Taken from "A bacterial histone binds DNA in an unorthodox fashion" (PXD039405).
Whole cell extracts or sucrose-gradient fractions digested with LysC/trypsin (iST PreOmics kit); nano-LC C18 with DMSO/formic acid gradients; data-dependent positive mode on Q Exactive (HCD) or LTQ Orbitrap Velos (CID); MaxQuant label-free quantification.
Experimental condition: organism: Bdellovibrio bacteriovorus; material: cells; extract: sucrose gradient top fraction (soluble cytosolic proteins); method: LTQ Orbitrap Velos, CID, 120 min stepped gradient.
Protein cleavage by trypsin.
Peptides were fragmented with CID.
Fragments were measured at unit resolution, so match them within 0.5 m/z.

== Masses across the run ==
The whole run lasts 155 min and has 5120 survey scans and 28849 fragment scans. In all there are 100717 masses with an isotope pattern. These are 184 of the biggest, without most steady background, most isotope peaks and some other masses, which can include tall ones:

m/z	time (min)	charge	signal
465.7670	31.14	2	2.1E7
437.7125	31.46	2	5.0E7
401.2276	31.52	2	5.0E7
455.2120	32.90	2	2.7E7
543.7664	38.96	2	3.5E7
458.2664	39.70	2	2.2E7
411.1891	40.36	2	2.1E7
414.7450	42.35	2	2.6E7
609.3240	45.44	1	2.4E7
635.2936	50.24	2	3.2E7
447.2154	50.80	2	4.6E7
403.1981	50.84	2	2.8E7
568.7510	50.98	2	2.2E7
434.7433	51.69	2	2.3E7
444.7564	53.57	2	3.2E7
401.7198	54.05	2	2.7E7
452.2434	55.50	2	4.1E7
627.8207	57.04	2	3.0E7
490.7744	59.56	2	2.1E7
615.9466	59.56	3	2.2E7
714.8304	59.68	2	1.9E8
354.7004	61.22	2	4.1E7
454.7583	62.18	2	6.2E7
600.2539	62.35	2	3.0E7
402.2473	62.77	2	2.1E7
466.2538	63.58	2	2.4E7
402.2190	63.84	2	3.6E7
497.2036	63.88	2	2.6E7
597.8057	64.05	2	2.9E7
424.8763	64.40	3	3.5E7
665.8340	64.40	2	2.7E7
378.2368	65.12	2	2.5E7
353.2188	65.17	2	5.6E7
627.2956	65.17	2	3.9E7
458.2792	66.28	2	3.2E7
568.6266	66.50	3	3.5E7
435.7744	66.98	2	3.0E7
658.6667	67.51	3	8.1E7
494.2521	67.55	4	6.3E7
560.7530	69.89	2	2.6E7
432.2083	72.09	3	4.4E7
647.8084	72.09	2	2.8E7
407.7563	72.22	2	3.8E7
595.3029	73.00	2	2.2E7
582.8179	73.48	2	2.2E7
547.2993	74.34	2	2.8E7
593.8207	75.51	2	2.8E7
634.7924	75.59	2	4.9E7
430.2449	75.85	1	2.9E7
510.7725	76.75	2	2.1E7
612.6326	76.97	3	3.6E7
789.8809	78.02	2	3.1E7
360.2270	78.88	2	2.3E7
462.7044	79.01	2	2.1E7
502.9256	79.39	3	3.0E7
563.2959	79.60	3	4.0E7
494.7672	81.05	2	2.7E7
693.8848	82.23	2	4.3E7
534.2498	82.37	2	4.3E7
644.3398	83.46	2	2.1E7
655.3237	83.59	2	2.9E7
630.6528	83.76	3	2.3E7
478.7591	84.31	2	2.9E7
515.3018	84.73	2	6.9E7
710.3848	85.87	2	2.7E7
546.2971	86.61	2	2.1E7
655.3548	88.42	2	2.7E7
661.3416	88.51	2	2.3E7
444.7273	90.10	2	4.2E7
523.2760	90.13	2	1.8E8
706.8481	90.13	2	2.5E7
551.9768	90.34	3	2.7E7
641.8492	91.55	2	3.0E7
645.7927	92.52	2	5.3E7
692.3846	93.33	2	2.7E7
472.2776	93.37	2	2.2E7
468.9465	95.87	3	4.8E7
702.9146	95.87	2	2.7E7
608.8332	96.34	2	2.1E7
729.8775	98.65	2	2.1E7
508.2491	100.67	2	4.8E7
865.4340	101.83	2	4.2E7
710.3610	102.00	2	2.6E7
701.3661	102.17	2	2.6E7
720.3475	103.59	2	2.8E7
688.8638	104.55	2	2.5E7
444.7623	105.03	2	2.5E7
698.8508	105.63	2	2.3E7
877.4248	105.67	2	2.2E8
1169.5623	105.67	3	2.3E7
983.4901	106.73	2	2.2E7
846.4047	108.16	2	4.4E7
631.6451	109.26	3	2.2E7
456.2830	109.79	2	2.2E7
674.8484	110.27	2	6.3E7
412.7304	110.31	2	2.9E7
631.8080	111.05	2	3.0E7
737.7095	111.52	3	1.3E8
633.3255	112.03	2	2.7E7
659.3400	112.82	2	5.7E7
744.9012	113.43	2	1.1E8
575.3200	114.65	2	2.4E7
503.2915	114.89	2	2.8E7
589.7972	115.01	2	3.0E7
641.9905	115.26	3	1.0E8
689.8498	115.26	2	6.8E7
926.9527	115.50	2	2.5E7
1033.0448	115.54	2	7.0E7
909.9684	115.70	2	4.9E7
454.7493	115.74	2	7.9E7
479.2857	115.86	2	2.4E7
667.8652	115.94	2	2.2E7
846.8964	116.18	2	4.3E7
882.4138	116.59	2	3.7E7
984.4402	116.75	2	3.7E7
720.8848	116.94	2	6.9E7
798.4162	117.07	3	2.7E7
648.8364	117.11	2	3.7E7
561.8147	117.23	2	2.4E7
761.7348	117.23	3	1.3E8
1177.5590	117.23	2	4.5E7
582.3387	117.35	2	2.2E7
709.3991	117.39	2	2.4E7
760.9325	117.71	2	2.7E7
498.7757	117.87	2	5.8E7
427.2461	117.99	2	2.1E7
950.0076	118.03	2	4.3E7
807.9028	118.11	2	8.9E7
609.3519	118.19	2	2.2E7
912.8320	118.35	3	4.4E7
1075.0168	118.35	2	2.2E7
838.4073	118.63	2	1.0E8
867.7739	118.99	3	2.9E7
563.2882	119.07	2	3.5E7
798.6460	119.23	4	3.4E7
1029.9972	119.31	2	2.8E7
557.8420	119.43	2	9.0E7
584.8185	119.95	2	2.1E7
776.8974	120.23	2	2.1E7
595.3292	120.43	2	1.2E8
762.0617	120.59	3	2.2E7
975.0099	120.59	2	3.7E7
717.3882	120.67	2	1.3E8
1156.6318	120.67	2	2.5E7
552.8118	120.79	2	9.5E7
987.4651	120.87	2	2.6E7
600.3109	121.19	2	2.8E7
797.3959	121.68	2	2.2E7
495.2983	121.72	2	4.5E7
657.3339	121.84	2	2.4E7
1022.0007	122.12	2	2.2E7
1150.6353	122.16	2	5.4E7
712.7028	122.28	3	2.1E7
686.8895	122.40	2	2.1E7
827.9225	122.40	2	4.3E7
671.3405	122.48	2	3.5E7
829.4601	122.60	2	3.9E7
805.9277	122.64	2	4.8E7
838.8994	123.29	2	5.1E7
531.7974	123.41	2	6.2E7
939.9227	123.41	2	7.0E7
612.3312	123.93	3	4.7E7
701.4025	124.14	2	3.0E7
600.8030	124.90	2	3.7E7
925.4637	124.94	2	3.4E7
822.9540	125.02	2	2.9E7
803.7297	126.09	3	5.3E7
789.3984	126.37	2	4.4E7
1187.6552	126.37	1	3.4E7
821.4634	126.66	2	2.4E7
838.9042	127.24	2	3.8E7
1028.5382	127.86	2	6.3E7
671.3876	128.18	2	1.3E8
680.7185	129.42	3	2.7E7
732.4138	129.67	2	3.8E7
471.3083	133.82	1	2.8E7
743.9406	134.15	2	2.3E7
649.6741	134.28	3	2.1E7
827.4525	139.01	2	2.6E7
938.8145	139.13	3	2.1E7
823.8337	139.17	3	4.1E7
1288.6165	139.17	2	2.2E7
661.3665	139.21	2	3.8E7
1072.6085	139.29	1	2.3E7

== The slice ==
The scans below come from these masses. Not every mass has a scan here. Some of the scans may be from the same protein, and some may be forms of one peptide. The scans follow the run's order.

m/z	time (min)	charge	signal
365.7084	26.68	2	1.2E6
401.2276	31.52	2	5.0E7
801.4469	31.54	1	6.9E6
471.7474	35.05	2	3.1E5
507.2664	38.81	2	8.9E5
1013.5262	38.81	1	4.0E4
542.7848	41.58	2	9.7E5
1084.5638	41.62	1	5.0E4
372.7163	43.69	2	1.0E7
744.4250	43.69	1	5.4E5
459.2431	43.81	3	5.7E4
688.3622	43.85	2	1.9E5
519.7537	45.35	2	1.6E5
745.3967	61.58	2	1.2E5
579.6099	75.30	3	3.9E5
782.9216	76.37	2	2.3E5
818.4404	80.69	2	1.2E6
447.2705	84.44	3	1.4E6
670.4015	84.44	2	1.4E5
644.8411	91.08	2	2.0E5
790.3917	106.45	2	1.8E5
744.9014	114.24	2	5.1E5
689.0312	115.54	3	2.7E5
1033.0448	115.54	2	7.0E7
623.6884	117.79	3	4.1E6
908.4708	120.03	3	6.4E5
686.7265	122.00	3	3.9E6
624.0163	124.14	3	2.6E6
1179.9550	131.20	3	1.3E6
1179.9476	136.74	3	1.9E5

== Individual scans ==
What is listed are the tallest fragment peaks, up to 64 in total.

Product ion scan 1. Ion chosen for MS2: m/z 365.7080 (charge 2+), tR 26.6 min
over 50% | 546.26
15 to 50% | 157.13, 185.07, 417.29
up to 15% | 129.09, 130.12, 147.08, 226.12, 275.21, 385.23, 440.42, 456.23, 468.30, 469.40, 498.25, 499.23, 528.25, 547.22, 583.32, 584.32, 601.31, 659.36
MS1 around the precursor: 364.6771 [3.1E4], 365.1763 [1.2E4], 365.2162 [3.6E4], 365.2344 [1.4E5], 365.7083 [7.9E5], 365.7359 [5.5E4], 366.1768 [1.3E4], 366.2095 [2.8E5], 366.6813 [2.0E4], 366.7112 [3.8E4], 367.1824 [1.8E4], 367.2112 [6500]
Interpretation: ALEAAQK
Chance of being right: 60%
Runners-up: ALEAAGAK (prob. 30%)
Peaks accounted for under the best match: 147.08 -> y(1) | 157.13 -> a(2) | 185.07 -> b(2) | 275.21 -> y(2) | 385.23 -> b(4) | 417.29 -> y(4) | 456.23 -> b(5) | 546.26 -> y(5) | 547.22 -> y(5) M+1 | 584.32 -> b(6)

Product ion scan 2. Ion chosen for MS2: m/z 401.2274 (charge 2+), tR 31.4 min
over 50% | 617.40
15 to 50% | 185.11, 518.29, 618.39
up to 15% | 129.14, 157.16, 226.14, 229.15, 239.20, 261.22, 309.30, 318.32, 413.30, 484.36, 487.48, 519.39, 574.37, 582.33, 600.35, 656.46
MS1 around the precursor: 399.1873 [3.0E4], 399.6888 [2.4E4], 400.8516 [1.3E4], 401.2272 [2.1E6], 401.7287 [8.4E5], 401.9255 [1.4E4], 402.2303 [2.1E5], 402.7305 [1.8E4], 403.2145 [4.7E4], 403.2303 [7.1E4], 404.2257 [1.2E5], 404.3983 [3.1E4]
Interpretation: ALVEAGNK
Chance of being right: 99%
Source protein: Large ribosomal subunit protein bL12 (rplL, Q6MJ06)
Peaks accounted for: 129.14 -> y(1)-18 | 157.16 -> a(2) | 185.11 -> b(2) | 261.22 -> y(2) | 309.30 -> y(6)(2+) | 318.32 -> y(3) | 413.30 -> b(4) | 484.36 -> b(5) | 518.29 -> y(5) | 519.39 -> y(5) M+1 | 600.35 -> y(6)-17 | 617.40 -> y(6) | 618.39 -> y(6) M+1

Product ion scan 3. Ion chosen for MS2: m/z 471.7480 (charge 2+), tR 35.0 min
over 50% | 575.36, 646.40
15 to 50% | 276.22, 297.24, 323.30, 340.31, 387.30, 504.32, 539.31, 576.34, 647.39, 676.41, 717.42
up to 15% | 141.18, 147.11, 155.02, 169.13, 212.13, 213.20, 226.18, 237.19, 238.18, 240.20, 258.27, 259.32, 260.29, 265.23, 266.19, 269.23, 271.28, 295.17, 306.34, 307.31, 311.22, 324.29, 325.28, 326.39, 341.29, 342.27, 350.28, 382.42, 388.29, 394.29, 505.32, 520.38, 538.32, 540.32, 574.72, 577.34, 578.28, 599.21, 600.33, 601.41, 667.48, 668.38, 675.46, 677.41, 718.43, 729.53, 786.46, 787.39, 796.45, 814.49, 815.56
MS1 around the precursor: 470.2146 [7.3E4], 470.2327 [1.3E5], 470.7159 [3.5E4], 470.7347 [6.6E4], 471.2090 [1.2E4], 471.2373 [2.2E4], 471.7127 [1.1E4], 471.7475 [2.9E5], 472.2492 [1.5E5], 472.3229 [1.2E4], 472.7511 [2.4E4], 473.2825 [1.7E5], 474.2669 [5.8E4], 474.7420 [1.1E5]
Interpretation: AGPAAAVEEK
Chance of being right: 99%
Source protein: Large ribosomal subunit protein bL12 (rplL, Q6MJ06)
Peaks accounted for: 147.11 -> y(1) | 226.18 -> b(3) | 258.27 -> y(2)-18 | 269.23 -> a(4) | 276.22 -> y(2) | 297.24 -> b(4) | 350.28 -> b(5)-18 | 387.30 -> y(3)-18 | 504.32 -> y(4) | 505.32 -> y(4) M+1 | 520.38 -> b(7)-18 | 538.32 -> b(7) | 575.36 -> y(5) | 576.34 -> y(5) M+1 | 646.40 -> y(6) | 647.39 -> y(6) M+1 | 667.48 -> b(8) | 668.38 -> b(8) M+1 | 717.42 -> y(7) | 718.43 -> y(7) M+1 | 814.49 -> y(8) | 815.56 -> y(8) M+1

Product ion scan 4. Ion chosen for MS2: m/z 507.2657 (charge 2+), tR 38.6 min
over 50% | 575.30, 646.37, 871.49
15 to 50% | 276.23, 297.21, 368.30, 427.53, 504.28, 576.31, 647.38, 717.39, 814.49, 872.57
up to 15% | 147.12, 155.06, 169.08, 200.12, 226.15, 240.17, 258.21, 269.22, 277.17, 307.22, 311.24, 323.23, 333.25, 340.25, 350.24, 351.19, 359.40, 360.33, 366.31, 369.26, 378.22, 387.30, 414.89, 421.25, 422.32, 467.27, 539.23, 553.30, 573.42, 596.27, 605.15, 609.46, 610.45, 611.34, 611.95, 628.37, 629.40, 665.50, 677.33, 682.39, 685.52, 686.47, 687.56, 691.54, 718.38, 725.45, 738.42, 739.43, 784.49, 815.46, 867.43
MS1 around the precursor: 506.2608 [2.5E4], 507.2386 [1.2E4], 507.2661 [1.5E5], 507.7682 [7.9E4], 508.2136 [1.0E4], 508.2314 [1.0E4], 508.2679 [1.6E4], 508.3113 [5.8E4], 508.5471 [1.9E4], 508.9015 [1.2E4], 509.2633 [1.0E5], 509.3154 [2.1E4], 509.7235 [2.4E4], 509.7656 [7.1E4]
Relative to scan 3, the neutral mass is about 71.04 Da heavier. Shared peaks include scan 3's y(1), y(2), y(4), y(5), y(6), y(7) and y(8). Shifted by that mass: scan 3's b(3) to 297.21 (b(4) here), b(4) to 368.30 (b(5) here), b(7) to 609.46 (b(8) here), b(8) to 738.42 (b(9) here).
Interpretation: AAGPAAAVEEK
Chance of being right: 99%
Source protein: Large ribosomal subunit protein bL12 (rplL, Q6MJ06)
Peaks accounted for: 147.12 -> y(1) | 200.12 -> b(3) | 258.21 -> y(2)-18 | 269.22 -> a(4) | 276.23 -> y(2) | 297.21 -> b(4) | 340.25 -> a(5) | 350.24 -> b(5)-18 | 368.30 -> b(5) | 369.26 -> b(5) M+1 | 387.30 -> y(3)-18 | 421.25 -> b(6)-18 | 504.28 -> y(4) | 575.30 -> y(5) | 576.31 -> y(5) M+1 | 609.46 -> b(8) | 610.45 -> b(8) M+1 | 628.37 -> y(6)-18 | 629.40 -> y(6)-17 | 646.37 -> y(6) | 647.38 -> y(6) M+1 | 717.39 -> y(7) | 718.38 -> y(7) M+1 | 738.42 -> b(9) | 739.43 -> b(9) M+1 | 814.49 -> y(8) | 815.46 -> y(8) M+1 | 867.43 -> b(10) | 871.49 -> y(9) | 872.57 -> y(9) M+1

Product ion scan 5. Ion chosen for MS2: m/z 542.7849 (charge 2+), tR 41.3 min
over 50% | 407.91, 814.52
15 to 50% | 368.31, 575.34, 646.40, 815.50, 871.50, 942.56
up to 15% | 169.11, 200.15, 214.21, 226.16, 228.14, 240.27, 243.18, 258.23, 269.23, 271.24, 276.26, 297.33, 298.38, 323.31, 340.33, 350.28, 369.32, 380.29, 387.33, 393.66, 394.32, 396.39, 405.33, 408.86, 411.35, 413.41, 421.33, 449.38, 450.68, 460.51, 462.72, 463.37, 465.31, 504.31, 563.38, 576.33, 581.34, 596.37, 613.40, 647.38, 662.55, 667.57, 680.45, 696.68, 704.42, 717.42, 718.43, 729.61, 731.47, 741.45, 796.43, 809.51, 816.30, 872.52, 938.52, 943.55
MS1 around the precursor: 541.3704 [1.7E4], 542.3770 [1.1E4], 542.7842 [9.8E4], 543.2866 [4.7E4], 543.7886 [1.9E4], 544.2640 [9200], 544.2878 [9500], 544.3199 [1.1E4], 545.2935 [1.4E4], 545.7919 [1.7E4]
Compared with scan 4, the neutral mass is about 71.04 Da heavier. Shared peaks include scan 4's y(2), y(4), y(5), y(6), y(7), y(8) and y(9). Moved by the same mass: scan 4's b(3) to 271.24 (b(4) here), b(4) to 368.31 (b(5) here), b(8) to 680.45 (b(9) here), b(9) to 809.51 (b(10) here), b(10) to 938.52 (b(11) here).
Interpretation: AAAGPAAAVEEK
Chance of being right: 99%
Source protein: Large ribosomal subunit protein bL12 (rplL, Q6MJ06)
Peaks accounted for: 214.21 -> b(3) | 243.18 -> a(4) | 258.23 -> y(2)-18 | 271.24 -> b(4) | 276.26 -> y(2) | 340.33 -> a(5) | 350.28 -> b(5)-18 | 368.31 -> b(5) | 369.32 -> b(5) M+1 | 387.33 -> y(3)-18 | 405.33 -> y(3) | 407.91 -> y(8)(2+) | 411.35 -> a(6) | 421.33 -> b(6)-18 | 504.31 -> y(4) | 563.38 -> b(8)-18 | 575.34 -> y(5) | 576.33 -> y(5) M+1 | 581.34 -> b(8) | 646.40 -> y(6) | 647.38 -> y(6) M+1 | 680.45 -> b(9) | 717.42 -> y(7) | 718.43 -> y(7) M+1 | 796.43 -> y(8)-18 | 809.51 -> b(10) | 814.52 -> y(8) | 815.50 -> y(8) M+1 | 871.50 -> y(9) | 872.52 -> y(9) M+1 | 938.52 -> b(11) | 942.56 -> y(10) | 943.55 -> y(10) M+1

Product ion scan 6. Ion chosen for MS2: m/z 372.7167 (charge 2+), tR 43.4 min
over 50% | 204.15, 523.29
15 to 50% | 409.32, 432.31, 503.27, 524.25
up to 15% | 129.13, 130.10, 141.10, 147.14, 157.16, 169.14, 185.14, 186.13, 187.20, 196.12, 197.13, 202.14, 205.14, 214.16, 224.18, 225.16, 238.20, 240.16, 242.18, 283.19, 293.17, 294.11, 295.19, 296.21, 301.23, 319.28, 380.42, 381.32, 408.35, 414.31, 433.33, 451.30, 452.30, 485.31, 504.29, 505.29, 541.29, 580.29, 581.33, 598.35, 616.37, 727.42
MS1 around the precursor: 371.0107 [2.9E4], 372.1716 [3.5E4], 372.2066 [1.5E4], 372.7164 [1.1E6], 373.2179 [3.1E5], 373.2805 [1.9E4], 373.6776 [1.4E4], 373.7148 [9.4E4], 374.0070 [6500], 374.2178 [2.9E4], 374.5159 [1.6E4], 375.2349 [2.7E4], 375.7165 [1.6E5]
Interpretation: QLALDGK
Chance of being right: 95%
Runners-up: QLAIDGK (prob. 5%)
Source protein: Small ribosomal subunit protein uS14 (rpsN, A0A1Z3N631)
Peaks accounted for under the best match: 129.13 -> y(1)-18 | 147.14 -> y(1) | 186.13 -> y(2)-18 | 204.15 -> y(2) | 214.16 -> a(2) | 224.18 -> b(2)-18 | 225.16 -> b(2)-17 | 242.18 -> b(2) | 295.19 -> b(3)-18 | 296.21 -> b(3)-17 | 301.23 -> y(3)-18 | 408.35 -> b(4)-18 | 409.32 -> b(4)-17 | 432.31 -> y(4) | 433.33 -> y(4) M+1 | 485.31 -> y(5)-18 | 503.27 -> y(5) | 504.29 -> y(5) M+1 | 523.29 -> b(5)-18 | 541.29 -> b(5) | 580.29 -> b(6)-18

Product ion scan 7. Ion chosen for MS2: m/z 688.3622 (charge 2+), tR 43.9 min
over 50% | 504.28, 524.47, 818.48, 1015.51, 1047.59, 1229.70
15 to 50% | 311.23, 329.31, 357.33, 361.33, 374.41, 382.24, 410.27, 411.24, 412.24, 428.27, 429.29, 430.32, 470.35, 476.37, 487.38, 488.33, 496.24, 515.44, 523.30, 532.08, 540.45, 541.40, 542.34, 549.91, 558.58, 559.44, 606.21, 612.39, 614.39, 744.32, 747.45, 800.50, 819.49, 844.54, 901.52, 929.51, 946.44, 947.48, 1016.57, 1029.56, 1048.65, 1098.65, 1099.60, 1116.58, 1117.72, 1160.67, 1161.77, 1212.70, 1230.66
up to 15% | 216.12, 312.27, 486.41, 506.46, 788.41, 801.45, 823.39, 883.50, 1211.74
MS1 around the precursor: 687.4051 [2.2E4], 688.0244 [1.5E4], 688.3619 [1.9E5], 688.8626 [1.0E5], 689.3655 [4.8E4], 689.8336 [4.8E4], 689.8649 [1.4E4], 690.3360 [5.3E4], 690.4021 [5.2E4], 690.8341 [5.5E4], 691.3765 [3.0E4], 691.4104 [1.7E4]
Interpretation: NTLTQADRDTIK
Chance of being right: 99%
Source protein: Peptidase M10 metallopeptidase domain-containing protein (Bd0277, Q6MR24)
Peaks accounted for: 216.12 -> b(2) | 311.23 -> b(3)-18 | 329.31 -> b(3) | 361.33 -> y(3) | 374.41 -> y(6)(2+) | 430.32 -> b(4) | 476.37 -> y(4) | 524.47 -> y(9)(2+) | 541.40 -> b(5)-17 | 612.39 -> b(6)-17 | 614.39 -> y(5)-18 | 744.32 -> b(7) | 747.45 -> y(6) | 800.50 -> y(7)-18 | 818.48 -> y(7) | 819.49 -> y(7) M+1 | 883.50 -> b(8)-17 | 929.51 -> y(8)-17 | 946.44 -> y(8) | 947.48 -> y(8) M+1 | 1015.51 -> b(9) | 1016.57 -> b(9) M+1 | 1047.59 -> y(9) | 1048.65 -> y(9) M+1 | 1098.65 -> b(10)-18 | 1099.60 -> b(10)-17 | 1116.58 -> b(10) | 1117.72 -> b(10) M+1 | 1160.67 -> y(10) | 1161.77 -> y(10) M+1 | 1211.74 -> b(11)-18 | 1212.70 -> b(11)-17 | 1229.70 -> b(11) | 1230.66 -> b(11) M+1

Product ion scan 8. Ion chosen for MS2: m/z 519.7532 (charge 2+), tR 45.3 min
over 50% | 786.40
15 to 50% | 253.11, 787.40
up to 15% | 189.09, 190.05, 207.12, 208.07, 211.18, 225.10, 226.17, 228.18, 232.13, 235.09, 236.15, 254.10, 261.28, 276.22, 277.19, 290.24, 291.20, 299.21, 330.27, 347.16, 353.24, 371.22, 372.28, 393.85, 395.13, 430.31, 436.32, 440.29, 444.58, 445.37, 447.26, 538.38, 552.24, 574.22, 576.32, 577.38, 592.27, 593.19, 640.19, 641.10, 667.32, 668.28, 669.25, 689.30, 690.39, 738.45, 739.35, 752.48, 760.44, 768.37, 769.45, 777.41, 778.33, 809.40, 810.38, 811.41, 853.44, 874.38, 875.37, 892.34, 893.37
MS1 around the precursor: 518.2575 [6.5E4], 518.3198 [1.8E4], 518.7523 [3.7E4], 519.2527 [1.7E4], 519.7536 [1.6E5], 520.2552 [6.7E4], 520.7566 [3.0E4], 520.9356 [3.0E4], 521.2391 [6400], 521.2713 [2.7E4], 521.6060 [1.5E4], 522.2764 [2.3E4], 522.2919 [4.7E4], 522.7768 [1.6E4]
Interpretation: DHPIEWNK
Chance of being right: 99%
Source protein: Putative ABC-type amino acid transport periplasmic protein (Bd2877, Q6MJA4)
Peaks accounted for: 225.10 -> a(2) | 232.13 -> b(4)(2+) | 235.09 -> b(2)-18 | 253.11 -> b(2) | 393.85 -> y(6)(2+) | 430.31 -> y(3)-17 | 445.37 -> b(4)-18 | 447.26 -> y(3) | 574.22 -> b(5)-18 | 576.32 -> y(4) | 577.38 -> y(4) M+1 | 592.27 -> b(5) | 593.19 -> b(5) M+1 | 689.30 -> y(5) | 690.39 -> y(5) M+1 | 769.45 -> y(6)-17 | 778.33 -> b(6) | 786.40 -> y(6) | 787.40 -> y(6) M+1 | 875.37 -> b(7)-17 | 892.34 -> b(7)

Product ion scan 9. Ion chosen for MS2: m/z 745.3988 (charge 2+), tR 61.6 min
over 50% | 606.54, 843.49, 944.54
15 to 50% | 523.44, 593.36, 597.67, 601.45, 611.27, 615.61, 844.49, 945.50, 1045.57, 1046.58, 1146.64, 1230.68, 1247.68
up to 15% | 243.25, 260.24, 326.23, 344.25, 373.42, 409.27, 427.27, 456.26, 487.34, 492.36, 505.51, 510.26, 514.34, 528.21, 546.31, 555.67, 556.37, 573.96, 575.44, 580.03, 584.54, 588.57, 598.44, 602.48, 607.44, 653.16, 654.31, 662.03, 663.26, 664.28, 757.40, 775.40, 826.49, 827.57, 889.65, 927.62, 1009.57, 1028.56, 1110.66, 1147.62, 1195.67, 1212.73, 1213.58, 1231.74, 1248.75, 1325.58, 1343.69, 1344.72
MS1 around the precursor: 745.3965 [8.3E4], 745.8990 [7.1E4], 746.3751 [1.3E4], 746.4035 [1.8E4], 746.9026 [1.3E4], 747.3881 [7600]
Interpretation: IETTTTQNNNILK
Chance of being right: 99%
Source protein: Putative ABC-type amino acid transport periplasmic protein (Bd2877, Q6MJA4)
Peaks accounted for: 243.25 -> b(2) | 260.24 -> y(2) | 326.23 -> b(3)-18 | 344.25 -> b(3) | 373.42 -> y(3) | 427.27 -> b(4)-18 | 487.34 -> y(4) | 514.34 -> y(9)-18(2+) | 523.44 -> y(9)(2+) | 528.21 -> b(5)-18 | 546.31 -> b(5) | 573.96 -> y(10)(2+) | 601.45 -> y(5) | 602.48 -> y(5) M+1 | 757.40 -> b(7)-18 | 775.40 -> b(7) | 826.49 -> y(7)-17 | 827.57 -> y(7)-17 M+1 | 843.49 -> y(7) | 844.49 -> y(7) M+1 | 927.62 -> y(8)-17 | 944.54 -> y(8) | 945.50 -> y(8) M+1 | 1028.56 -> y(9)-17 | 1045.57 -> y(9) | 1046.58 -> y(9) M+1 | 1146.64 -> y(10) | 1147.62 -> y(10) M+1 | 1230.68 -> b(11) or y(11)-17 | 1247.68 -> y(11) | 1248.75 -> y(11) M+1 | 1343.69 -> b(12) | 1344.72 -> b(12) M+1

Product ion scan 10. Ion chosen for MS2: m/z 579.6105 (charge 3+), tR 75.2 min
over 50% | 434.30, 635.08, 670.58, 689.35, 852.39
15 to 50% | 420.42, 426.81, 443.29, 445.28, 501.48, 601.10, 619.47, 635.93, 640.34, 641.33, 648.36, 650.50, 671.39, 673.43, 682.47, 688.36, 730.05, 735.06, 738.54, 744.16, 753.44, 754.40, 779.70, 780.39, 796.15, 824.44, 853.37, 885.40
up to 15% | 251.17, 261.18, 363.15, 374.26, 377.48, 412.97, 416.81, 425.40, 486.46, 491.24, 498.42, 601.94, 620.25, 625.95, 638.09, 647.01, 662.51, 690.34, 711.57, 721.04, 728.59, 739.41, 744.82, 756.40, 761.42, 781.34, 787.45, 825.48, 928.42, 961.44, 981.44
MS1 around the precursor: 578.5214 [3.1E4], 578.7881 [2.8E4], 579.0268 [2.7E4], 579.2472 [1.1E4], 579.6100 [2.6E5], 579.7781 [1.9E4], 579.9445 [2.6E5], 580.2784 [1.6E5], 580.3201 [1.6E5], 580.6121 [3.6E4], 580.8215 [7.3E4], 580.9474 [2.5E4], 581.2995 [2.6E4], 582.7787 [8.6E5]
Interpretation: LHGSYPTEYEDALNK
Chance of being right: 99%
Source protein: Peptidase M10 metallopeptidase domain-containing protein (Bd0277, Q6MR24)
Peaks accounted for: 251.17 -> b(2) | 261.18 -> y(2) | 374.26 -> y(3) | 426.81 -> y(7)(2+) | 434.30 -> b(8)-18(2+) | 443.29 -> b(8)(2+) | 445.28 -> y(4) | 491.24 -> y(8)(2+) | 647.01 -> b(11)(2+) | 682.47 -> b(12)(2+) | 689.35 -> y(6) | 690.34 -> y(6) M+1 | 730.05 -> b(13)-18(2+) | 744.16 -> y(13)(2+) | 756.40 -> b(7) | 796.15 -> b(14)(2+) | 852.39 -> y(7) | 853.37 -> y(7) M+1 | 885.40 -> b(8) | 981.44 -> y(8)

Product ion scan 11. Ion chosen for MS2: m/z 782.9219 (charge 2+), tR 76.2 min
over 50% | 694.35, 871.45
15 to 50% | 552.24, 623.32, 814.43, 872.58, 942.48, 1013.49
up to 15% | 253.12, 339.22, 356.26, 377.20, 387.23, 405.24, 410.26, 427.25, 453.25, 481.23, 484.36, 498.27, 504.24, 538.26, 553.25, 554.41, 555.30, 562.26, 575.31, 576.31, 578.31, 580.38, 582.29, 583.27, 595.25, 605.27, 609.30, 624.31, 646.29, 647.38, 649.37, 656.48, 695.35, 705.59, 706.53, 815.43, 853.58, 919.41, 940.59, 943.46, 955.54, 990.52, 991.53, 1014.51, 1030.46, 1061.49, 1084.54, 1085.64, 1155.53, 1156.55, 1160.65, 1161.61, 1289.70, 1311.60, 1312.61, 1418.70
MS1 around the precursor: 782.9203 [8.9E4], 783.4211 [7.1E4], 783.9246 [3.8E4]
Compared with scan 5, this peptide measures about 480.27 Da heavier. Shared peaks include that scan's y(3), y(4), y(5), y(6), y(8), y(9) and y(10). Shifted by that mass: that scan's b(3) to 694.35 (b(9) here), b(8) to 1061.49 (b(14) here), b(9) to 1160.65 (b(15) here), b(10) to 1289.70 (b(16) here), b(11) to 1418.70 (b(17) here).
Interpretation: AAPVAAAAAGPAAAVEEK
Chance of being right: 99%
Source protein: Large ribosomal subunit protein bL12 (rplL, Q6MJ06)
Peaks accounted for: 339.22 -> b(4) | 387.23 -> y(3)-18 | 405.24 -> y(3) | 410.26 -> b(5) | 427.25 -> y(9)-18(2+) | 481.23 -> b(6) | 498.27 -> y(11)-18(2+) | 504.24 -> y(4) | 552.24 -> b(7) | 553.25 -> b(7) M+1 | 575.31 -> y(5) | 576.31 -> y(5) M+1 | 623.32 -> b(8) | 624.31 -> b(8) M+1 | 646.29 -> y(6) | 647.38 -> y(6) M+1 | 694.35 -> b(9) | 695.35 -> b(9) M+1 | 814.43 -> y(8) | 815.43 -> y(8) M+1 | 871.45 -> y(9) | 872.58 -> y(9) M+1 | 942.48 -> y(10) | 943.46 -> y(10) M+1 | 990.52 -> b(13) | 991.53 -> b(13) M+1 | 1013.49 -> y(11) | 1014.51 -> y(11) M+1 | 1061.49 -> b(14) | 1084.54 -> y(12) | 1085.64 -> y(12) M+1 | 1155.53 -> y(13) | 1156.55 -> y(13) M+1 | 1160.65 -> b(15) | 1161.61 -> b(15) M+1 | 1289.70 -> b(16) | 1418.70 -> b(17)

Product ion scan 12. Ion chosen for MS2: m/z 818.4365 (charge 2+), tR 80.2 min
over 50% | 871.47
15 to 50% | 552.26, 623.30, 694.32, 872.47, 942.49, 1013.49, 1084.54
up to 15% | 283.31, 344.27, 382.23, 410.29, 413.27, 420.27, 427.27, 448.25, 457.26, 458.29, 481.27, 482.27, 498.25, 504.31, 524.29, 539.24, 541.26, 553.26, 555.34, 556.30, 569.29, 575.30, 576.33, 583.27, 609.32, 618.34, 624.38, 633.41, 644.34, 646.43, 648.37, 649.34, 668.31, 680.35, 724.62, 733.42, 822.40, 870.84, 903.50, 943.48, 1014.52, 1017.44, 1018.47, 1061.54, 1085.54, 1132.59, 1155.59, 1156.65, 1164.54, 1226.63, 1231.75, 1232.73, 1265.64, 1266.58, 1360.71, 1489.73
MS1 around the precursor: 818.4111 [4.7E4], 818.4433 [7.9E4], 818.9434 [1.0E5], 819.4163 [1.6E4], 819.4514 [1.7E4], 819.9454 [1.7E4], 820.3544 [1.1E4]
Against scan 11, this peptide measures about 71.03 Da heavier. Shared peaks include that scan's y(4), y(5), y(6), y(9), y(10), y(11), y(12) and y(13). Shifted by that mass: scan 11's b(4) to 410.29 (b(5) here), b(5) to 481.27 (b(6) here), b(6) to 552.26 (b(7) here), b(7) to 623.30 (b(8) here), b(8) to 694.32 (b(9) here).
Interpretation: AAAPVAAAAAGPAAAVEEK
Chance of being right: 99%
Source protein: Large ribosomal subunit protein bL12 (rplL, Q6MJ06)
Peaks accounted for: 283.31 -> a(4) | 382.23 -> a(5) | 410.29 -> b(5) | 481.27 -> b(6) | 482.27 -> b(6) M+1 | 498.25 -> y(11)-18(2+) | 504.31 -> y(4) | 524.29 -> a(7) | 552.26 -> b(7) | 553.26 -> b(7) M+1 | 569.29 -> y(13)-18(2+) | 575.30 -> y(5) | 623.30 -> b(8) | 624.38 -> b(8) M+1 | 646.43 -> y(6) | 694.32 -> b(9) | 822.40 -> b(11) | 871.47 -> y(9) | 872.47 -> y(9) M+1 | 942.49 -> y(10) | 943.48 -> y(10) M+1 | 1013.49 -> y(11) | 1014.52 -> y(11) M+1 | 1061.54 -> b(14) | 1084.54 -> y(12) | 1085.54 -> y(12) M+1 | 1132.59 -> b(15) | 1155.59 -> y(13) | 1156.65 -> y(13) M+1 | 1226.63 -> y(14) | 1231.75 -> b(16) | 1232.73 -> b(16) M+1 | 1360.71 -> b(17) | 1489.73 -> b(18)

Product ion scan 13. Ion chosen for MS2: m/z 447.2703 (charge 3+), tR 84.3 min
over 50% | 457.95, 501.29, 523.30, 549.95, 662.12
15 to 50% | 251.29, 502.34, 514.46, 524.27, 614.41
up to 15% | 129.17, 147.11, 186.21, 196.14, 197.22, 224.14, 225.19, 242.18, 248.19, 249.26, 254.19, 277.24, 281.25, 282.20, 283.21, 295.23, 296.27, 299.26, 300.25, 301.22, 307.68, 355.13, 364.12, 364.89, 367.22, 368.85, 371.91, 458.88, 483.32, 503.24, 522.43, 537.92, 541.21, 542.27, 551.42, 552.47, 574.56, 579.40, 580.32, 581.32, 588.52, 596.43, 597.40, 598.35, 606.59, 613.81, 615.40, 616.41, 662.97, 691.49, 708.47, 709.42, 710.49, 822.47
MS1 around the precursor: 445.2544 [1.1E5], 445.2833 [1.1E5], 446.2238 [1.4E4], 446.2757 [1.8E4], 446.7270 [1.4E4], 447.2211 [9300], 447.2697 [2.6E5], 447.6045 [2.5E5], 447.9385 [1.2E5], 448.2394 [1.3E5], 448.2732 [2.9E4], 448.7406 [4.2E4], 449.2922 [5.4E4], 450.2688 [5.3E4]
Against scan 6, the neutral mass is about 595.37 Da heavier. Recurring here: that scan's b(2), b(5) and y(1).
Interpretation: QLALDGKLPGVTK
Chance of being right: 99%
Source protein: Small ribosomal subunit protein uS14 (rpsN, A0A1Z3N631)
Peaks accounted for: 147.11 -> y(1) | 224.14 -> b(2)-18 | 242.18 -> b(2) | 248.19 -> y(2) | 251.29 -> y(5)(2+) | 295.23 -> b(3)-18 | 307.68 -> y(6)(2+) | 371.91 -> y(7)(2+) | 457.95 -> y(9)(2+) | 483.32 -> y(5)-18 | 501.29 -> y(5) | 502.34 -> y(5) M+1 | 514.46 -> y(10)(2+) | 523.30 -> b(5)-18 | 541.21 -> b(5) | 542.27 -> b(5) M+1 | 549.95 -> y(11)(2+) | 580.32 -> b(6)-18 | 598.35 -> b(6) | 606.59 -> y(12)(2+) | 614.41 -> y(6) | 615.40 -> y(6) M+1 | 708.47 -> b(7)-18 | 709.42 -> b(7)-17 | 710.49 -> b(7)-17 M+1

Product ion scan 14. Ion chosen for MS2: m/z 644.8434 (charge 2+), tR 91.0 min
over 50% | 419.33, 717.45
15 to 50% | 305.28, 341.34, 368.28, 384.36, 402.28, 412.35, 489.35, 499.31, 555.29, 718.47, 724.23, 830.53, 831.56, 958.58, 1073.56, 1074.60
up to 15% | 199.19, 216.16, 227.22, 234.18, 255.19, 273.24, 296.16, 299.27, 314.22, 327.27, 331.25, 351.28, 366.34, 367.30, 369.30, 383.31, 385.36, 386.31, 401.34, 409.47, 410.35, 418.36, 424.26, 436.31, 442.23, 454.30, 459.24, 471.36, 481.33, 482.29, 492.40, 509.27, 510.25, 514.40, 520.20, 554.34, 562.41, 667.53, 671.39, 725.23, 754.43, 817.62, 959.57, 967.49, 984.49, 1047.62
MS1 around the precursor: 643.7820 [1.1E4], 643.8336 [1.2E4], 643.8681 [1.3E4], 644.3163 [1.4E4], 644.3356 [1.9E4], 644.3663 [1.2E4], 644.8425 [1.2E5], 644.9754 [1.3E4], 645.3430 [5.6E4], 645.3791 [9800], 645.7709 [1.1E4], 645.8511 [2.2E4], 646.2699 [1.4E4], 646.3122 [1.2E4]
Interpretation: TNDQIVEALSAK
Chance of being right: 99%
Source protein: Large ribosomal subunit protein bL12 (rplL, Q6MJ06)
Peaks accounted for: 199.19 -> b(2)-17 | 216.16 -> b(2) | 305.28 -> y(3) | 314.22 -> b(3)-17 | 331.25 -> b(3) | 401.34 -> y(4)-17 | 418.36 -> y(4) | 442.23 -> b(4)-17 | 459.24 -> b(4) | 471.36 -> y(5)-18 | 489.35 -> y(5) | 554.34 -> b(5)-18 | 555.29 -> b(5)-17 | 671.39 -> b(6) | 717.45 -> y(7) | 718.47 -> y(7) M+1 | 830.53 -> y(8) | 831.56 -> y(8) M+1 | 958.58 -> y(9) | 959.57 -> y(9) M+1 | 967.49 -> b(9)-17 | 984.49 -> b(9) | 1073.56 -> y(10) | 1074.60 -> y(10) M+1

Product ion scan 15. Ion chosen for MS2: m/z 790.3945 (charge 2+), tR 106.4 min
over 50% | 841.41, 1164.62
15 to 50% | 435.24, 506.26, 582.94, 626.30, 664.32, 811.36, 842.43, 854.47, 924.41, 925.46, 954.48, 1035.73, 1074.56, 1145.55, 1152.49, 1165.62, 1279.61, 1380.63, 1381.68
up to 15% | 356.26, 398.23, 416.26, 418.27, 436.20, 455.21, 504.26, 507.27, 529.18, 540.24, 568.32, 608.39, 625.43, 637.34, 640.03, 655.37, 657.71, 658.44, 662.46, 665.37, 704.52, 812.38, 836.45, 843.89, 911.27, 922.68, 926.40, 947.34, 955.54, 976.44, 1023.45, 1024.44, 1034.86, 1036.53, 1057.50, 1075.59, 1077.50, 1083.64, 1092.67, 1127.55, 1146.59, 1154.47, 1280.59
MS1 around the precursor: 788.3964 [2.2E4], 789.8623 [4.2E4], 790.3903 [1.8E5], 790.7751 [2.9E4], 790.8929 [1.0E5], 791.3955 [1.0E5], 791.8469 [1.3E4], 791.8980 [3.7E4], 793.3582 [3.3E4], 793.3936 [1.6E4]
Interpretation: AQTDPLIDGYAPYR
Chance of being right: 99%
Source protein: Putative ABC-type amino acid transport periplasmic protein (Bd2877, Q6MJA4)
Peaks accounted for: 398.23 -> b(4)-18 | 416.26 -> b(4) | 418.27 -> y(3)-17 | 435.24 -> y(3) | 436.20 -> y(3) M+1 | 506.26 -> y(4) | 507.27 -> y(4) M+1 | 582.94 -> y(10)(2+) | 608.39 -> b(6)-18 | 626.30 -> b(6) | 836.45 -> b(8)-18 | 841.41 -> y(7) | 842.43 -> y(7) M+1 | 854.47 -> b(8) | 954.48 -> y(8) | 955.54 -> y(8) M+1 | 1057.50 -> b(10)-17 | 1074.56 -> b(10) | 1075.59 -> b(10) M+1 | 1127.55 -> b(11)-18 | 1145.55 -> b(11) | 1164.62 -> y(10) | 1165.62 -> y(10) M+1 | 1279.61 -> y(11) | 1280.59 -> y(11) M+1 | 1380.63 -> y(12) | 1381.68 -> y(12) M+1

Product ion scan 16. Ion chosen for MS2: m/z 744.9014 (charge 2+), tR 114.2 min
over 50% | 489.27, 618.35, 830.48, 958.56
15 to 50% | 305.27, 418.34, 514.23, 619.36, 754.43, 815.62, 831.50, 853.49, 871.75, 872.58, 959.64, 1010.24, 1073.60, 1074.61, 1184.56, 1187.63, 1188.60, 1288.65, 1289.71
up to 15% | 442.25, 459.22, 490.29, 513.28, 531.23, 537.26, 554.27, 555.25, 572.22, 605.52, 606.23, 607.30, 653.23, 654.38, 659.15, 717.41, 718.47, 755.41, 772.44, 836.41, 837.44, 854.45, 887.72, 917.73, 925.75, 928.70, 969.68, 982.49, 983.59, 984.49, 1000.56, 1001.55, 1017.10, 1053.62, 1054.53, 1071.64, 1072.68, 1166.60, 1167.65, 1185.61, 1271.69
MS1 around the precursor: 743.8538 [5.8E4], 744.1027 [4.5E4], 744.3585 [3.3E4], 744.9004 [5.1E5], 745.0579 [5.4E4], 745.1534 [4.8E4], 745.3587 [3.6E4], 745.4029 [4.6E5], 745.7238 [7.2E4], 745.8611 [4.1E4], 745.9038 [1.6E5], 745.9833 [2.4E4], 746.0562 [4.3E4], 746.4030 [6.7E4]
Relative to scan 14, the neutral mass is about 200.12 Da heavier. The peaks in common include scan 14's y(3), y(4), y(5), y(7), y(8), y(9) and y(10). Shifted by that mass: that scan's b(3) to 531.23 (b(5) here), b(4) to 659.15 (b(6) here), b(9) to 1184.56 (b(11) here).
Interpretation: SLTNDQIVEALSAK
Chance of being right: 99%
Source protein: Large ribosomal subunit protein bL12 (rplL, Q6MJ06)
Peaks accounted for: 305.27 -> y(3) | 418.34 -> y(4) | 489.27 -> y(5) | 490.29 -> y(5) M+1 | 513.28 -> b(5)-18 | 514.23 -> b(5)-17 | 531.23 -> b(5) | 537.26 -> y(10)(2+) | 618.35 -> y(6) | 619.36 -> y(6) M+1 | 659.15 -> b(6) | 717.41 -> y(7) | 718.47 -> y(7) M+1 | 754.43 -> b(7)-18 | 772.44 -> b(7) | 830.48 -> y(8) | 831.50 -> y(8) M+1 | 853.49 -> b(8)-18 | 958.56 -> y(9) | 959.64 -> y(9) M+1 | 982.49 -> b(9)-18 | 1000.56 -> b(9) | 1053.62 -> b(10)-18 | 1054.53 -> b(10)-17 | 1071.64 -> b(10) | 1072.68 -> b(10) M+1 | 1073.60 -> y(10) | 1074.61 -> y(10) M+1 | 1166.60 -> b(11)-18 | 1167.65 -> b(11)-17 | 1184.56 -> b(11) | 1185.61 -> b(11) M+1 | 1187.63 -> y(11) | 1188.60 -> y(11) M+1 | 1271.69 -> b(12) | 1288.65 -> y(12) | 1289.71 -> y(12) M+1

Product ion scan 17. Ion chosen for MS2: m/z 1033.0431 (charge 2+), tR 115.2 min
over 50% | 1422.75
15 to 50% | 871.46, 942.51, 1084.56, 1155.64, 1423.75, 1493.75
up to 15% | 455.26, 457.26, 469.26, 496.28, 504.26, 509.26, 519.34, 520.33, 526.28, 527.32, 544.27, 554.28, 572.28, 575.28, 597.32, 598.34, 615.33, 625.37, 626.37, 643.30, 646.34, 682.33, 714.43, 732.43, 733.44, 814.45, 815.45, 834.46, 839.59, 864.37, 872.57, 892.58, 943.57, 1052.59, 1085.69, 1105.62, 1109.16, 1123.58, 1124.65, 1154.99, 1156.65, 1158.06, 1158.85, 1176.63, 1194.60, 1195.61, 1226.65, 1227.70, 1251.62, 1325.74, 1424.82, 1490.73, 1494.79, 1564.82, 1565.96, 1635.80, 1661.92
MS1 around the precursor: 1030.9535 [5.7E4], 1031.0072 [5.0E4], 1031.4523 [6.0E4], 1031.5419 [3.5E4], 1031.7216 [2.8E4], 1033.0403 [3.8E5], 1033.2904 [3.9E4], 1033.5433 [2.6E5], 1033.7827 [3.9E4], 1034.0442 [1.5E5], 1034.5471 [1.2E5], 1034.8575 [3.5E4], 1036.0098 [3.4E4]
Relative to scan 12, the neutral mass is about 429.21 Da heavier. The peaks in common include scan 12's y(4), y(5), y(6), y(9), y(10), y(12), y(13) and y(14). Moved by the same mass: scan 12's b(8) to 1052.59 (b(12) here), b(9) to 1123.58 (b(13) here), b(11) to 1251.62 (b(15) here), b(14) to 1490.73 (b(18) here).
Interpretation: WGVSAAAPVAAAAAGPAAAVEEK
Chance of being right: 99%
Source protein: Large ribosomal subunit protein bL12 (rplL, Q6MJ06)
Peaks accounted for: 504.26 -> y(4) | 544.27 -> a(6) | 554.28 -> b(6)-18 | 572.28 -> b(6) | 575.28 -> y(5) | 615.33 -> a(7) | 625.37 -> b(7)-18 | 626.37 -> b(7)-18 M+1 | 643.30 -> b(7) | 646.34 -> y(6) | 814.45 -> y(8) | 815.45 -> y(8) M+1 | 871.46 -> y(9) | 872.57 -> y(9) M+1 | 892.58 -> b(10)-18 | 942.51 -> y(10) | 943.57 -> y(10) M+1 | 1052.59 -> b(12) | 1084.56 -> y(12) | 1085.69 -> y(12) M+1 | 1105.62 -> b(13)-18 | 1123.58 -> b(13) | 1124.65 -> b(13) M+1 | 1155.64 -> y(13) | 1156.65 -> y(13) M+1 | 1176.63 -> b(14)-18 | 1194.60 -> b(14) | 1195.61 -> b(14) M+1 | 1226.65 -> y(14) | 1227.70 -> y(14) M+1 | 1251.62 -> b(15) | 1325.74 -> y(15) | 1422.75 -> y(16) | 1423.75 -> y(16) M+1 | 1490.73 -> b(18) | 1493.75 -> y(17) | 1494.79 -> y(17) M+1 | 1564.82 -> y(18) | 1565.96 -> y(18) M+1 | 1635.80 -> y(19)

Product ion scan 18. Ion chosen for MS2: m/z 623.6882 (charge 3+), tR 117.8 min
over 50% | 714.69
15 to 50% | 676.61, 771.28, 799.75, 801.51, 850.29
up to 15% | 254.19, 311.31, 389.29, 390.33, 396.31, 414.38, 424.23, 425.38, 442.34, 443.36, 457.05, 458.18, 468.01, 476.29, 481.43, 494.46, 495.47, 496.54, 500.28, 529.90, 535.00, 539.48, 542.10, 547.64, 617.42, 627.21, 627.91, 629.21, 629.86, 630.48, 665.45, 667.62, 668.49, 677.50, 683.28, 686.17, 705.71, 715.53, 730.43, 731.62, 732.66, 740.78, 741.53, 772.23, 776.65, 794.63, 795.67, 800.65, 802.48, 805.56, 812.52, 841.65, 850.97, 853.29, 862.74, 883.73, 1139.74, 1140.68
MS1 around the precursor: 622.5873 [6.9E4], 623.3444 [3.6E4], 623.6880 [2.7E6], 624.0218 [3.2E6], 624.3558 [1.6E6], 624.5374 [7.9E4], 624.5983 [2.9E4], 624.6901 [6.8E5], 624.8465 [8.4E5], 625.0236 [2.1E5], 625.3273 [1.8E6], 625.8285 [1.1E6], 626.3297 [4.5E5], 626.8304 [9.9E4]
Interpretation: GLTGLGLAEAK(cam)ALVEAGNK
Chance of being right: 90%
Source protein: Large ribosomal subunit protein bL12 (rplL, Q6MJ06)
Peaks accounted for: 311.31 -> b(4)-18 | 389.29 -> y(4) | 390.33 -> y(4) M+1 | 424.23 -> b(5)-18 | 425.38 -> b(5)-18 M+1 | 442.34 -> b(5) | 443.36 -> b(5) M+1 | 500.28 -> y(5)-18 | 535.00 -> b(11)(2+) | 617.42 -> y(6) | 676.61 -> b(14)(2+) | 686.17 -> y(13)(2+) | 714.69 -> y(14)(2+) | 730.43 -> y(7) | 731.62 -> y(7) M+1 | 771.28 -> y(15)(2+) | 776.65 -> b(16)(2+) | 799.75 -> y(16)(2+) | 801.51 -> y(8) | 802.48 -> y(8) M+1 | 812.52 -> b(9) | 850.29 -> y(17)(2+) | 1139.74 -> b(12)

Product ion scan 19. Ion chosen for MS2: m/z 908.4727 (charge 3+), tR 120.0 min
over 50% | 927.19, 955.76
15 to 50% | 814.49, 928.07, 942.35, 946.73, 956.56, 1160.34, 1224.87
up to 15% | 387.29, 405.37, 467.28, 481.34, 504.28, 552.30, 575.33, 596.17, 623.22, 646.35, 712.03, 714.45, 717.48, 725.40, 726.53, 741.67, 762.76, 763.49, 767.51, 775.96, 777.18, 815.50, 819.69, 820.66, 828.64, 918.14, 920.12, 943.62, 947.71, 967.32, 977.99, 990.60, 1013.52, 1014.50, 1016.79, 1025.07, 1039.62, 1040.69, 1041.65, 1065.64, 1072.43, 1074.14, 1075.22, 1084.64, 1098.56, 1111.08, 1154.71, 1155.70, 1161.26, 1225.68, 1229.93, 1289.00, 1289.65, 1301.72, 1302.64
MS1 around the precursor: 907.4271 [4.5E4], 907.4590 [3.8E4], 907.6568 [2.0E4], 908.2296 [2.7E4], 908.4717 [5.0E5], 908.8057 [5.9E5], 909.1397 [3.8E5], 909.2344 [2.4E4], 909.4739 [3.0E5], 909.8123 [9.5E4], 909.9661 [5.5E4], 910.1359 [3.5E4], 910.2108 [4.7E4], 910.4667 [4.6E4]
Interpretation: no confident match

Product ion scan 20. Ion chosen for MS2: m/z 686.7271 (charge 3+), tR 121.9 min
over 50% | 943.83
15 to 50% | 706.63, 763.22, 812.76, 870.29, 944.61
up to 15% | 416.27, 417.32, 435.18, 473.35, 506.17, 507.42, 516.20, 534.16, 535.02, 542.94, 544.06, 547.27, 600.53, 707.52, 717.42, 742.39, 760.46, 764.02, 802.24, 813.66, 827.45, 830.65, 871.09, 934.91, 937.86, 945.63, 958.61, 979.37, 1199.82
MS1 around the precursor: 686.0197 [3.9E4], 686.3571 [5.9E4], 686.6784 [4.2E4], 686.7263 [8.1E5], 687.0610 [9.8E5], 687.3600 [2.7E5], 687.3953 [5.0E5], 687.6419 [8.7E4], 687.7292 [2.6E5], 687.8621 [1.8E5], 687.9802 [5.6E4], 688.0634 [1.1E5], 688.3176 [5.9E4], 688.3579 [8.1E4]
Interpretation: TAFDVILVDAGANK(cam)INVIK
Chance of being right: 55%
Runners-up: TAFDVILVDAGANKINVIK(cam) (prob. 10%)
Source protein: Large ribosomal subunit protein bL12 (rplL, Q6MJ06), if the peptide is right
Peaks accounted for under the best match: 435.18 -> b(4) | 507.42 -> y(9)(2+) | 516.20 -> b(5)-18 | 534.16 -> b(5) | 535.02 -> b(5) M+1 | 600.53 -> y(11)(2+) | 706.63 -> y(13)(2+) | 760.46 -> b(7) | 763.22 -> y(14)(2+) | 812.76 -> y(15)(2+) | 870.29 -> y(16)(2+) | 943.83 -> y(17)(2+) | 979.37 -> y(18)(2+)

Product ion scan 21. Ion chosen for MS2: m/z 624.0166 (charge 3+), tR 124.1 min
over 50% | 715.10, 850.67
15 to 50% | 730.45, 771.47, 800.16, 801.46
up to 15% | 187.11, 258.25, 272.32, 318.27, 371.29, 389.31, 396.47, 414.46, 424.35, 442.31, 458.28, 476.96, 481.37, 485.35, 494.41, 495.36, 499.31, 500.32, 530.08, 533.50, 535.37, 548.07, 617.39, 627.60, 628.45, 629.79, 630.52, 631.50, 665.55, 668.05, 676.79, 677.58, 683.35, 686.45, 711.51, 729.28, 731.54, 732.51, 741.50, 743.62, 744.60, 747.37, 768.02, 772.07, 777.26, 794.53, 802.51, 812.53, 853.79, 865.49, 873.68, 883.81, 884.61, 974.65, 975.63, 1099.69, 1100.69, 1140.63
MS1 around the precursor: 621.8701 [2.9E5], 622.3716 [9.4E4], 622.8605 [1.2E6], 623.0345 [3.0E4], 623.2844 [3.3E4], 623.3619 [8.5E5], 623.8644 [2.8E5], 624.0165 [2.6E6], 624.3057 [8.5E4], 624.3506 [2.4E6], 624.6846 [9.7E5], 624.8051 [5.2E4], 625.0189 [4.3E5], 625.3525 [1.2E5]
Compared with scan 18, this peptide measures about 0.99 Da heavier. The peaks in common include that scan's y(6), y(7), y(8), y(13)(2+), y(14)(2+), y(15)(2+), y(16)(2+) and y(17)(2+).
Interpretation: GLTGLGLAEAK(cm)ALVEAGNK
Chance of being right: 75%
Source protein: Large ribosomal subunit protein bL12 (rplL, Q6MJ06), if the peptide is right
Peaks accounted for: 272.32 -> b(3) | 318.27 -> y(3) | 389.31 -> y(4) | 424.35 -> b(5)-18 | 442.31 -> b(5) | 481.37 -> b(6)-18 | 494.41 -> y(9)(2+) | 499.31 -> b(6) | 500.32 -> y(5)-18 | 530.08 -> y(10)(2+) | 535.37 -> b(11)(2+) | 617.39 -> y(6) | 668.05 -> b(14)-18(2+) | 683.35 -> b(8) | 686.45 -> y(13)(2+) | 715.10 -> y(14)(2+) | 730.45 -> y(7) | 731.54 -> y(7) M+1 | 741.50 -> b(15)(2+) | 771.47 -> y(15)(2+) | 794.53 -> b(9)-18 | 800.16 -> y(16)(2+) | 801.46 -> y(8) | 802.51 -> y(8) M+1 | 812.53 -> b(9) | 850.67 -> y(17)(2+) | 865.49 -> b(10)-18 | 1140.63 -> b(12)

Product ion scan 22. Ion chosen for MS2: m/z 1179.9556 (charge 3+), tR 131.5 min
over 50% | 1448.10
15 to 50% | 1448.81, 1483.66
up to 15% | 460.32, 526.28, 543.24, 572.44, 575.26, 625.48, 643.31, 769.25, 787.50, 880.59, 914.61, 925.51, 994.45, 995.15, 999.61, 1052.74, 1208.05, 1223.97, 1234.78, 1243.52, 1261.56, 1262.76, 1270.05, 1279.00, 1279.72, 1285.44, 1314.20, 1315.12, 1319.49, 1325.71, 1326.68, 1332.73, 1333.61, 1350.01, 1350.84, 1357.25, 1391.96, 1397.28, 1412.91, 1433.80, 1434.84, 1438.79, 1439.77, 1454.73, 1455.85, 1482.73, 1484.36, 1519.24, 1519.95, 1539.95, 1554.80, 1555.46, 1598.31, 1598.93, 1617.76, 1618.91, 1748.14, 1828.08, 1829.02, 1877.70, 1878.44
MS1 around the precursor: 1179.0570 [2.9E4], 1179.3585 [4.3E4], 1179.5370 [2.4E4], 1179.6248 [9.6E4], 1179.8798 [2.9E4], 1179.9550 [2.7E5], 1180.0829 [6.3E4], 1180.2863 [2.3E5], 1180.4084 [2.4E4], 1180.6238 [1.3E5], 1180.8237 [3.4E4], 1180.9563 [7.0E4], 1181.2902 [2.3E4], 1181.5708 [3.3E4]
Interpretation: WGVSAAAPVAAAAAGPAAAVEEK(cm)TAFDVILVDAGANK
Chance of being right: 65%
Source protein: Large ribosomal subunit protein bL12 (rplL, Q6MJ06), if the peptide is right
Peaks accounted for: 460.32 -> y(5) | 572.44 -> b(6) | 575.26 -> y(6) | 643.31 -> b(7) | 787.50 -> y(8) | 999.61 -> y(10) | 1208.05 -> y(24)(2+) | 1279.00 -> y(26)(2+) | 1332.73 -> y(13) | 1333.61 -> y(13) M+1 | 1433.80 -> y(14) | 1434.84 -> y(14) M+1 | 1448.10 -> y(30)(2+) | 1483.66 -> y(31)(2+) | 1519.24 -> y(32)(2+) | 1539.95 -> b(32)(2+) | 1554.80 -> y(33)(2+) | 1598.31 -> y(34)(2+)

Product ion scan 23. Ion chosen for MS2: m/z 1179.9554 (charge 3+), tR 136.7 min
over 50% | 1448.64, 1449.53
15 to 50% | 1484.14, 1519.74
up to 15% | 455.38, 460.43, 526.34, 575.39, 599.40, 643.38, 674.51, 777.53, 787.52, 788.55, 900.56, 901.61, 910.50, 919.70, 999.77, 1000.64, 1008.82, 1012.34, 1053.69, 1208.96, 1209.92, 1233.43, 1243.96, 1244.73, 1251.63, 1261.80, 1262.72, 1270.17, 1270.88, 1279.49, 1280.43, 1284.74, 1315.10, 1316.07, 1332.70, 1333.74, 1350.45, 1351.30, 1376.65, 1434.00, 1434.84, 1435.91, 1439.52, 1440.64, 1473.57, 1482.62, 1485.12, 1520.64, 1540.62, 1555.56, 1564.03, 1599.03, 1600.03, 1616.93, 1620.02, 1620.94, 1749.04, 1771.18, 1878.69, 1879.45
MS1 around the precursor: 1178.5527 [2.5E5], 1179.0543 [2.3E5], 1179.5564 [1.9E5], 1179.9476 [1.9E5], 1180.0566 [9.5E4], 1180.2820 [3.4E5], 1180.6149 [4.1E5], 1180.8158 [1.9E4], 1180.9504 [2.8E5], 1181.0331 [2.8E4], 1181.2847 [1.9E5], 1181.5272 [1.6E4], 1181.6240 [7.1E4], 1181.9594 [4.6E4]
Interpretation: WGVSAAAPVAAAAAGPAAAVEEK(cm)TAFDVILVDAGANK
Chance of being right: 70%
Source protein: Large ribosomal subunit protein bL12 (rplL, Q6MJ06), if the peptide is right
Peaks accounted for: 460.43 -> y(5) | 575.39 -> y(6) | 643.38 -> b(7) | 674.51 -> y(7) | 787.52 -> y(8) | 900.56 -> y(9) | 910.50 -> b(10) | 999.77 -> y(10) | 1244.73 -> y(12)-17 | 1251.63 -> b(15) | 1261.80 -> y(12) | 1262.72 -> y(12) M+1 | 1279.49 -> y(26)(2+) | 1332.70 -> y(13) | 1333.74 -> y(13) M+1 | 1350.45 -> y(28)(2+) | 1434.00 -> y(14) | 1434.84 -> y(14) M+1 | 1448.64 -> y(30)(2+) | 1482.62 -> b(31)(2+) | 1484.14 -> y(31)(2+) | 1519.74 -> y(32)(2+) | 1620.02 -> y(15) | 1620.94 -> y(15) M+1 | 1749.04 -> y(16)

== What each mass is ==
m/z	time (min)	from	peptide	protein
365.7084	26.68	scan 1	ALEAAQK (uncertain)	-
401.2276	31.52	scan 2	ALVEAGNK	rplL
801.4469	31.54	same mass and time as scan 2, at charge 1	ALVEAGNK	rplL
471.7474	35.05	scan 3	AGPAAAVEEK	rplL
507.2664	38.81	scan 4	AAGPAAAVEEK	rplL
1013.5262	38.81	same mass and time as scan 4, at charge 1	AAGPAAAVEEK	rplL
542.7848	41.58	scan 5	AAAGPAAAVEEK	rplL
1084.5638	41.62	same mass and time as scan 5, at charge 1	AAAGPAAAVEEK	rplL
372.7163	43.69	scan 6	QLALDGK	rpsN
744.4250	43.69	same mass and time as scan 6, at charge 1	QLALDGK	rpsN
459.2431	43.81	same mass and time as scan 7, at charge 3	NTLTQADRDTIK	Peptidase M10 metallopeptidase domain-containing protein (Q6MR24)
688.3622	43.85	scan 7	NTLTQADRDTIK	Peptidase M10 metallopeptidase domain-containing protein (Q6MR24)
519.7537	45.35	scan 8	DHPIEWNK	Putative ABC-type amino acid transport periplasmic protein (Q6MJA4)
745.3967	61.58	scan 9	IETTTTQNNNILK	Putative ABC-type amino acid transport periplasmic protein (Q6MJA4)
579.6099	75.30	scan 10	LHGSYPTEYEDALNK	Peptidase M10 metallopeptidase domain-containing protein (Q6MR24)
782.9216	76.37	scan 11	AAPVAAAAAGPAAAVEEK	rplL
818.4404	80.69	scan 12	AAAPVAAAAAGPAAAVEEK	rplL
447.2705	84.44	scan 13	QLALDGKLPGVTK	rpsN
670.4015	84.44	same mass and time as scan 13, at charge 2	QLALDGKLPGVTK	rpsN
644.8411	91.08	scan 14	TNDQIVEALSAK	rplL
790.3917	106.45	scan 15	AQTDPLIDGYAPYR	Putative ABC-type amino acid transport periplasmic protein (Q6MJA4)
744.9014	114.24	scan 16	SLTNDQIVEALSAK	rplL
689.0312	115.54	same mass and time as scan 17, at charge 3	WGVSAAAPVAAAAAGPAAAVEEK	rplL
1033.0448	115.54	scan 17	WGVSAAAPVAAAAAGPAAAVEEK	rplL
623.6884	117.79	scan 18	GLTGLGLAEAK(cam)ALVEAGNK	rplL
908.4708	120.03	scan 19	unknown	-
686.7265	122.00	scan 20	TAFDVILVDAGANK(cam)INVIK (uncertain)	rplL, if the peptide is right
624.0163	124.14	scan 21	GLTGLGLAEAK(cm)ALVEAGNK (uncertain)	rplL, if the peptide is right
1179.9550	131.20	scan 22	WGVSAAAPVAAAAAGPAAAVEEK(cm)TAFDVILVDAGANK (uncertain)	rplL, if the peptide is right
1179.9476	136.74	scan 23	WGVSAAAPVAAAAAGPAAAVEEK(cm)TAFDVILVDAGANK (uncertain)	rplL, if the peptide is right

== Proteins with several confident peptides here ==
- Scans 2, 3, 4, 5, 11, 12, 14, 16, 17 and 18: 10 peptides of Large ribosomal subunit protein bL12 (rplL, Q6MJ06). These scans cover residues 2-15, 31-53 and 76-94 of its 122 residues. Scans 20, 21, 22 and 23 may belong here too.
- Scans 6 and 13: 2 peptides of Small ribosomal subunit protein uS14 (rpsN, A0A1Z3N631). These scans cover residues 86-98 of its 101 residues.
- Scans 7 and 10: 2 peptides of Peptidase M10 metallopeptidase domain-containing protein (Bd0277, Q6MR24). These scans cover residues 62-76 and 204-215 of its 218 residues.
- Scans 8, 9 and 15: 3 peptides of Putative ABC-type amino acid transport periplasmic protein (Bd2877, Q6MJA4). These scans cover residues 78-91, 117-124 and 156-168 of its 254 residues.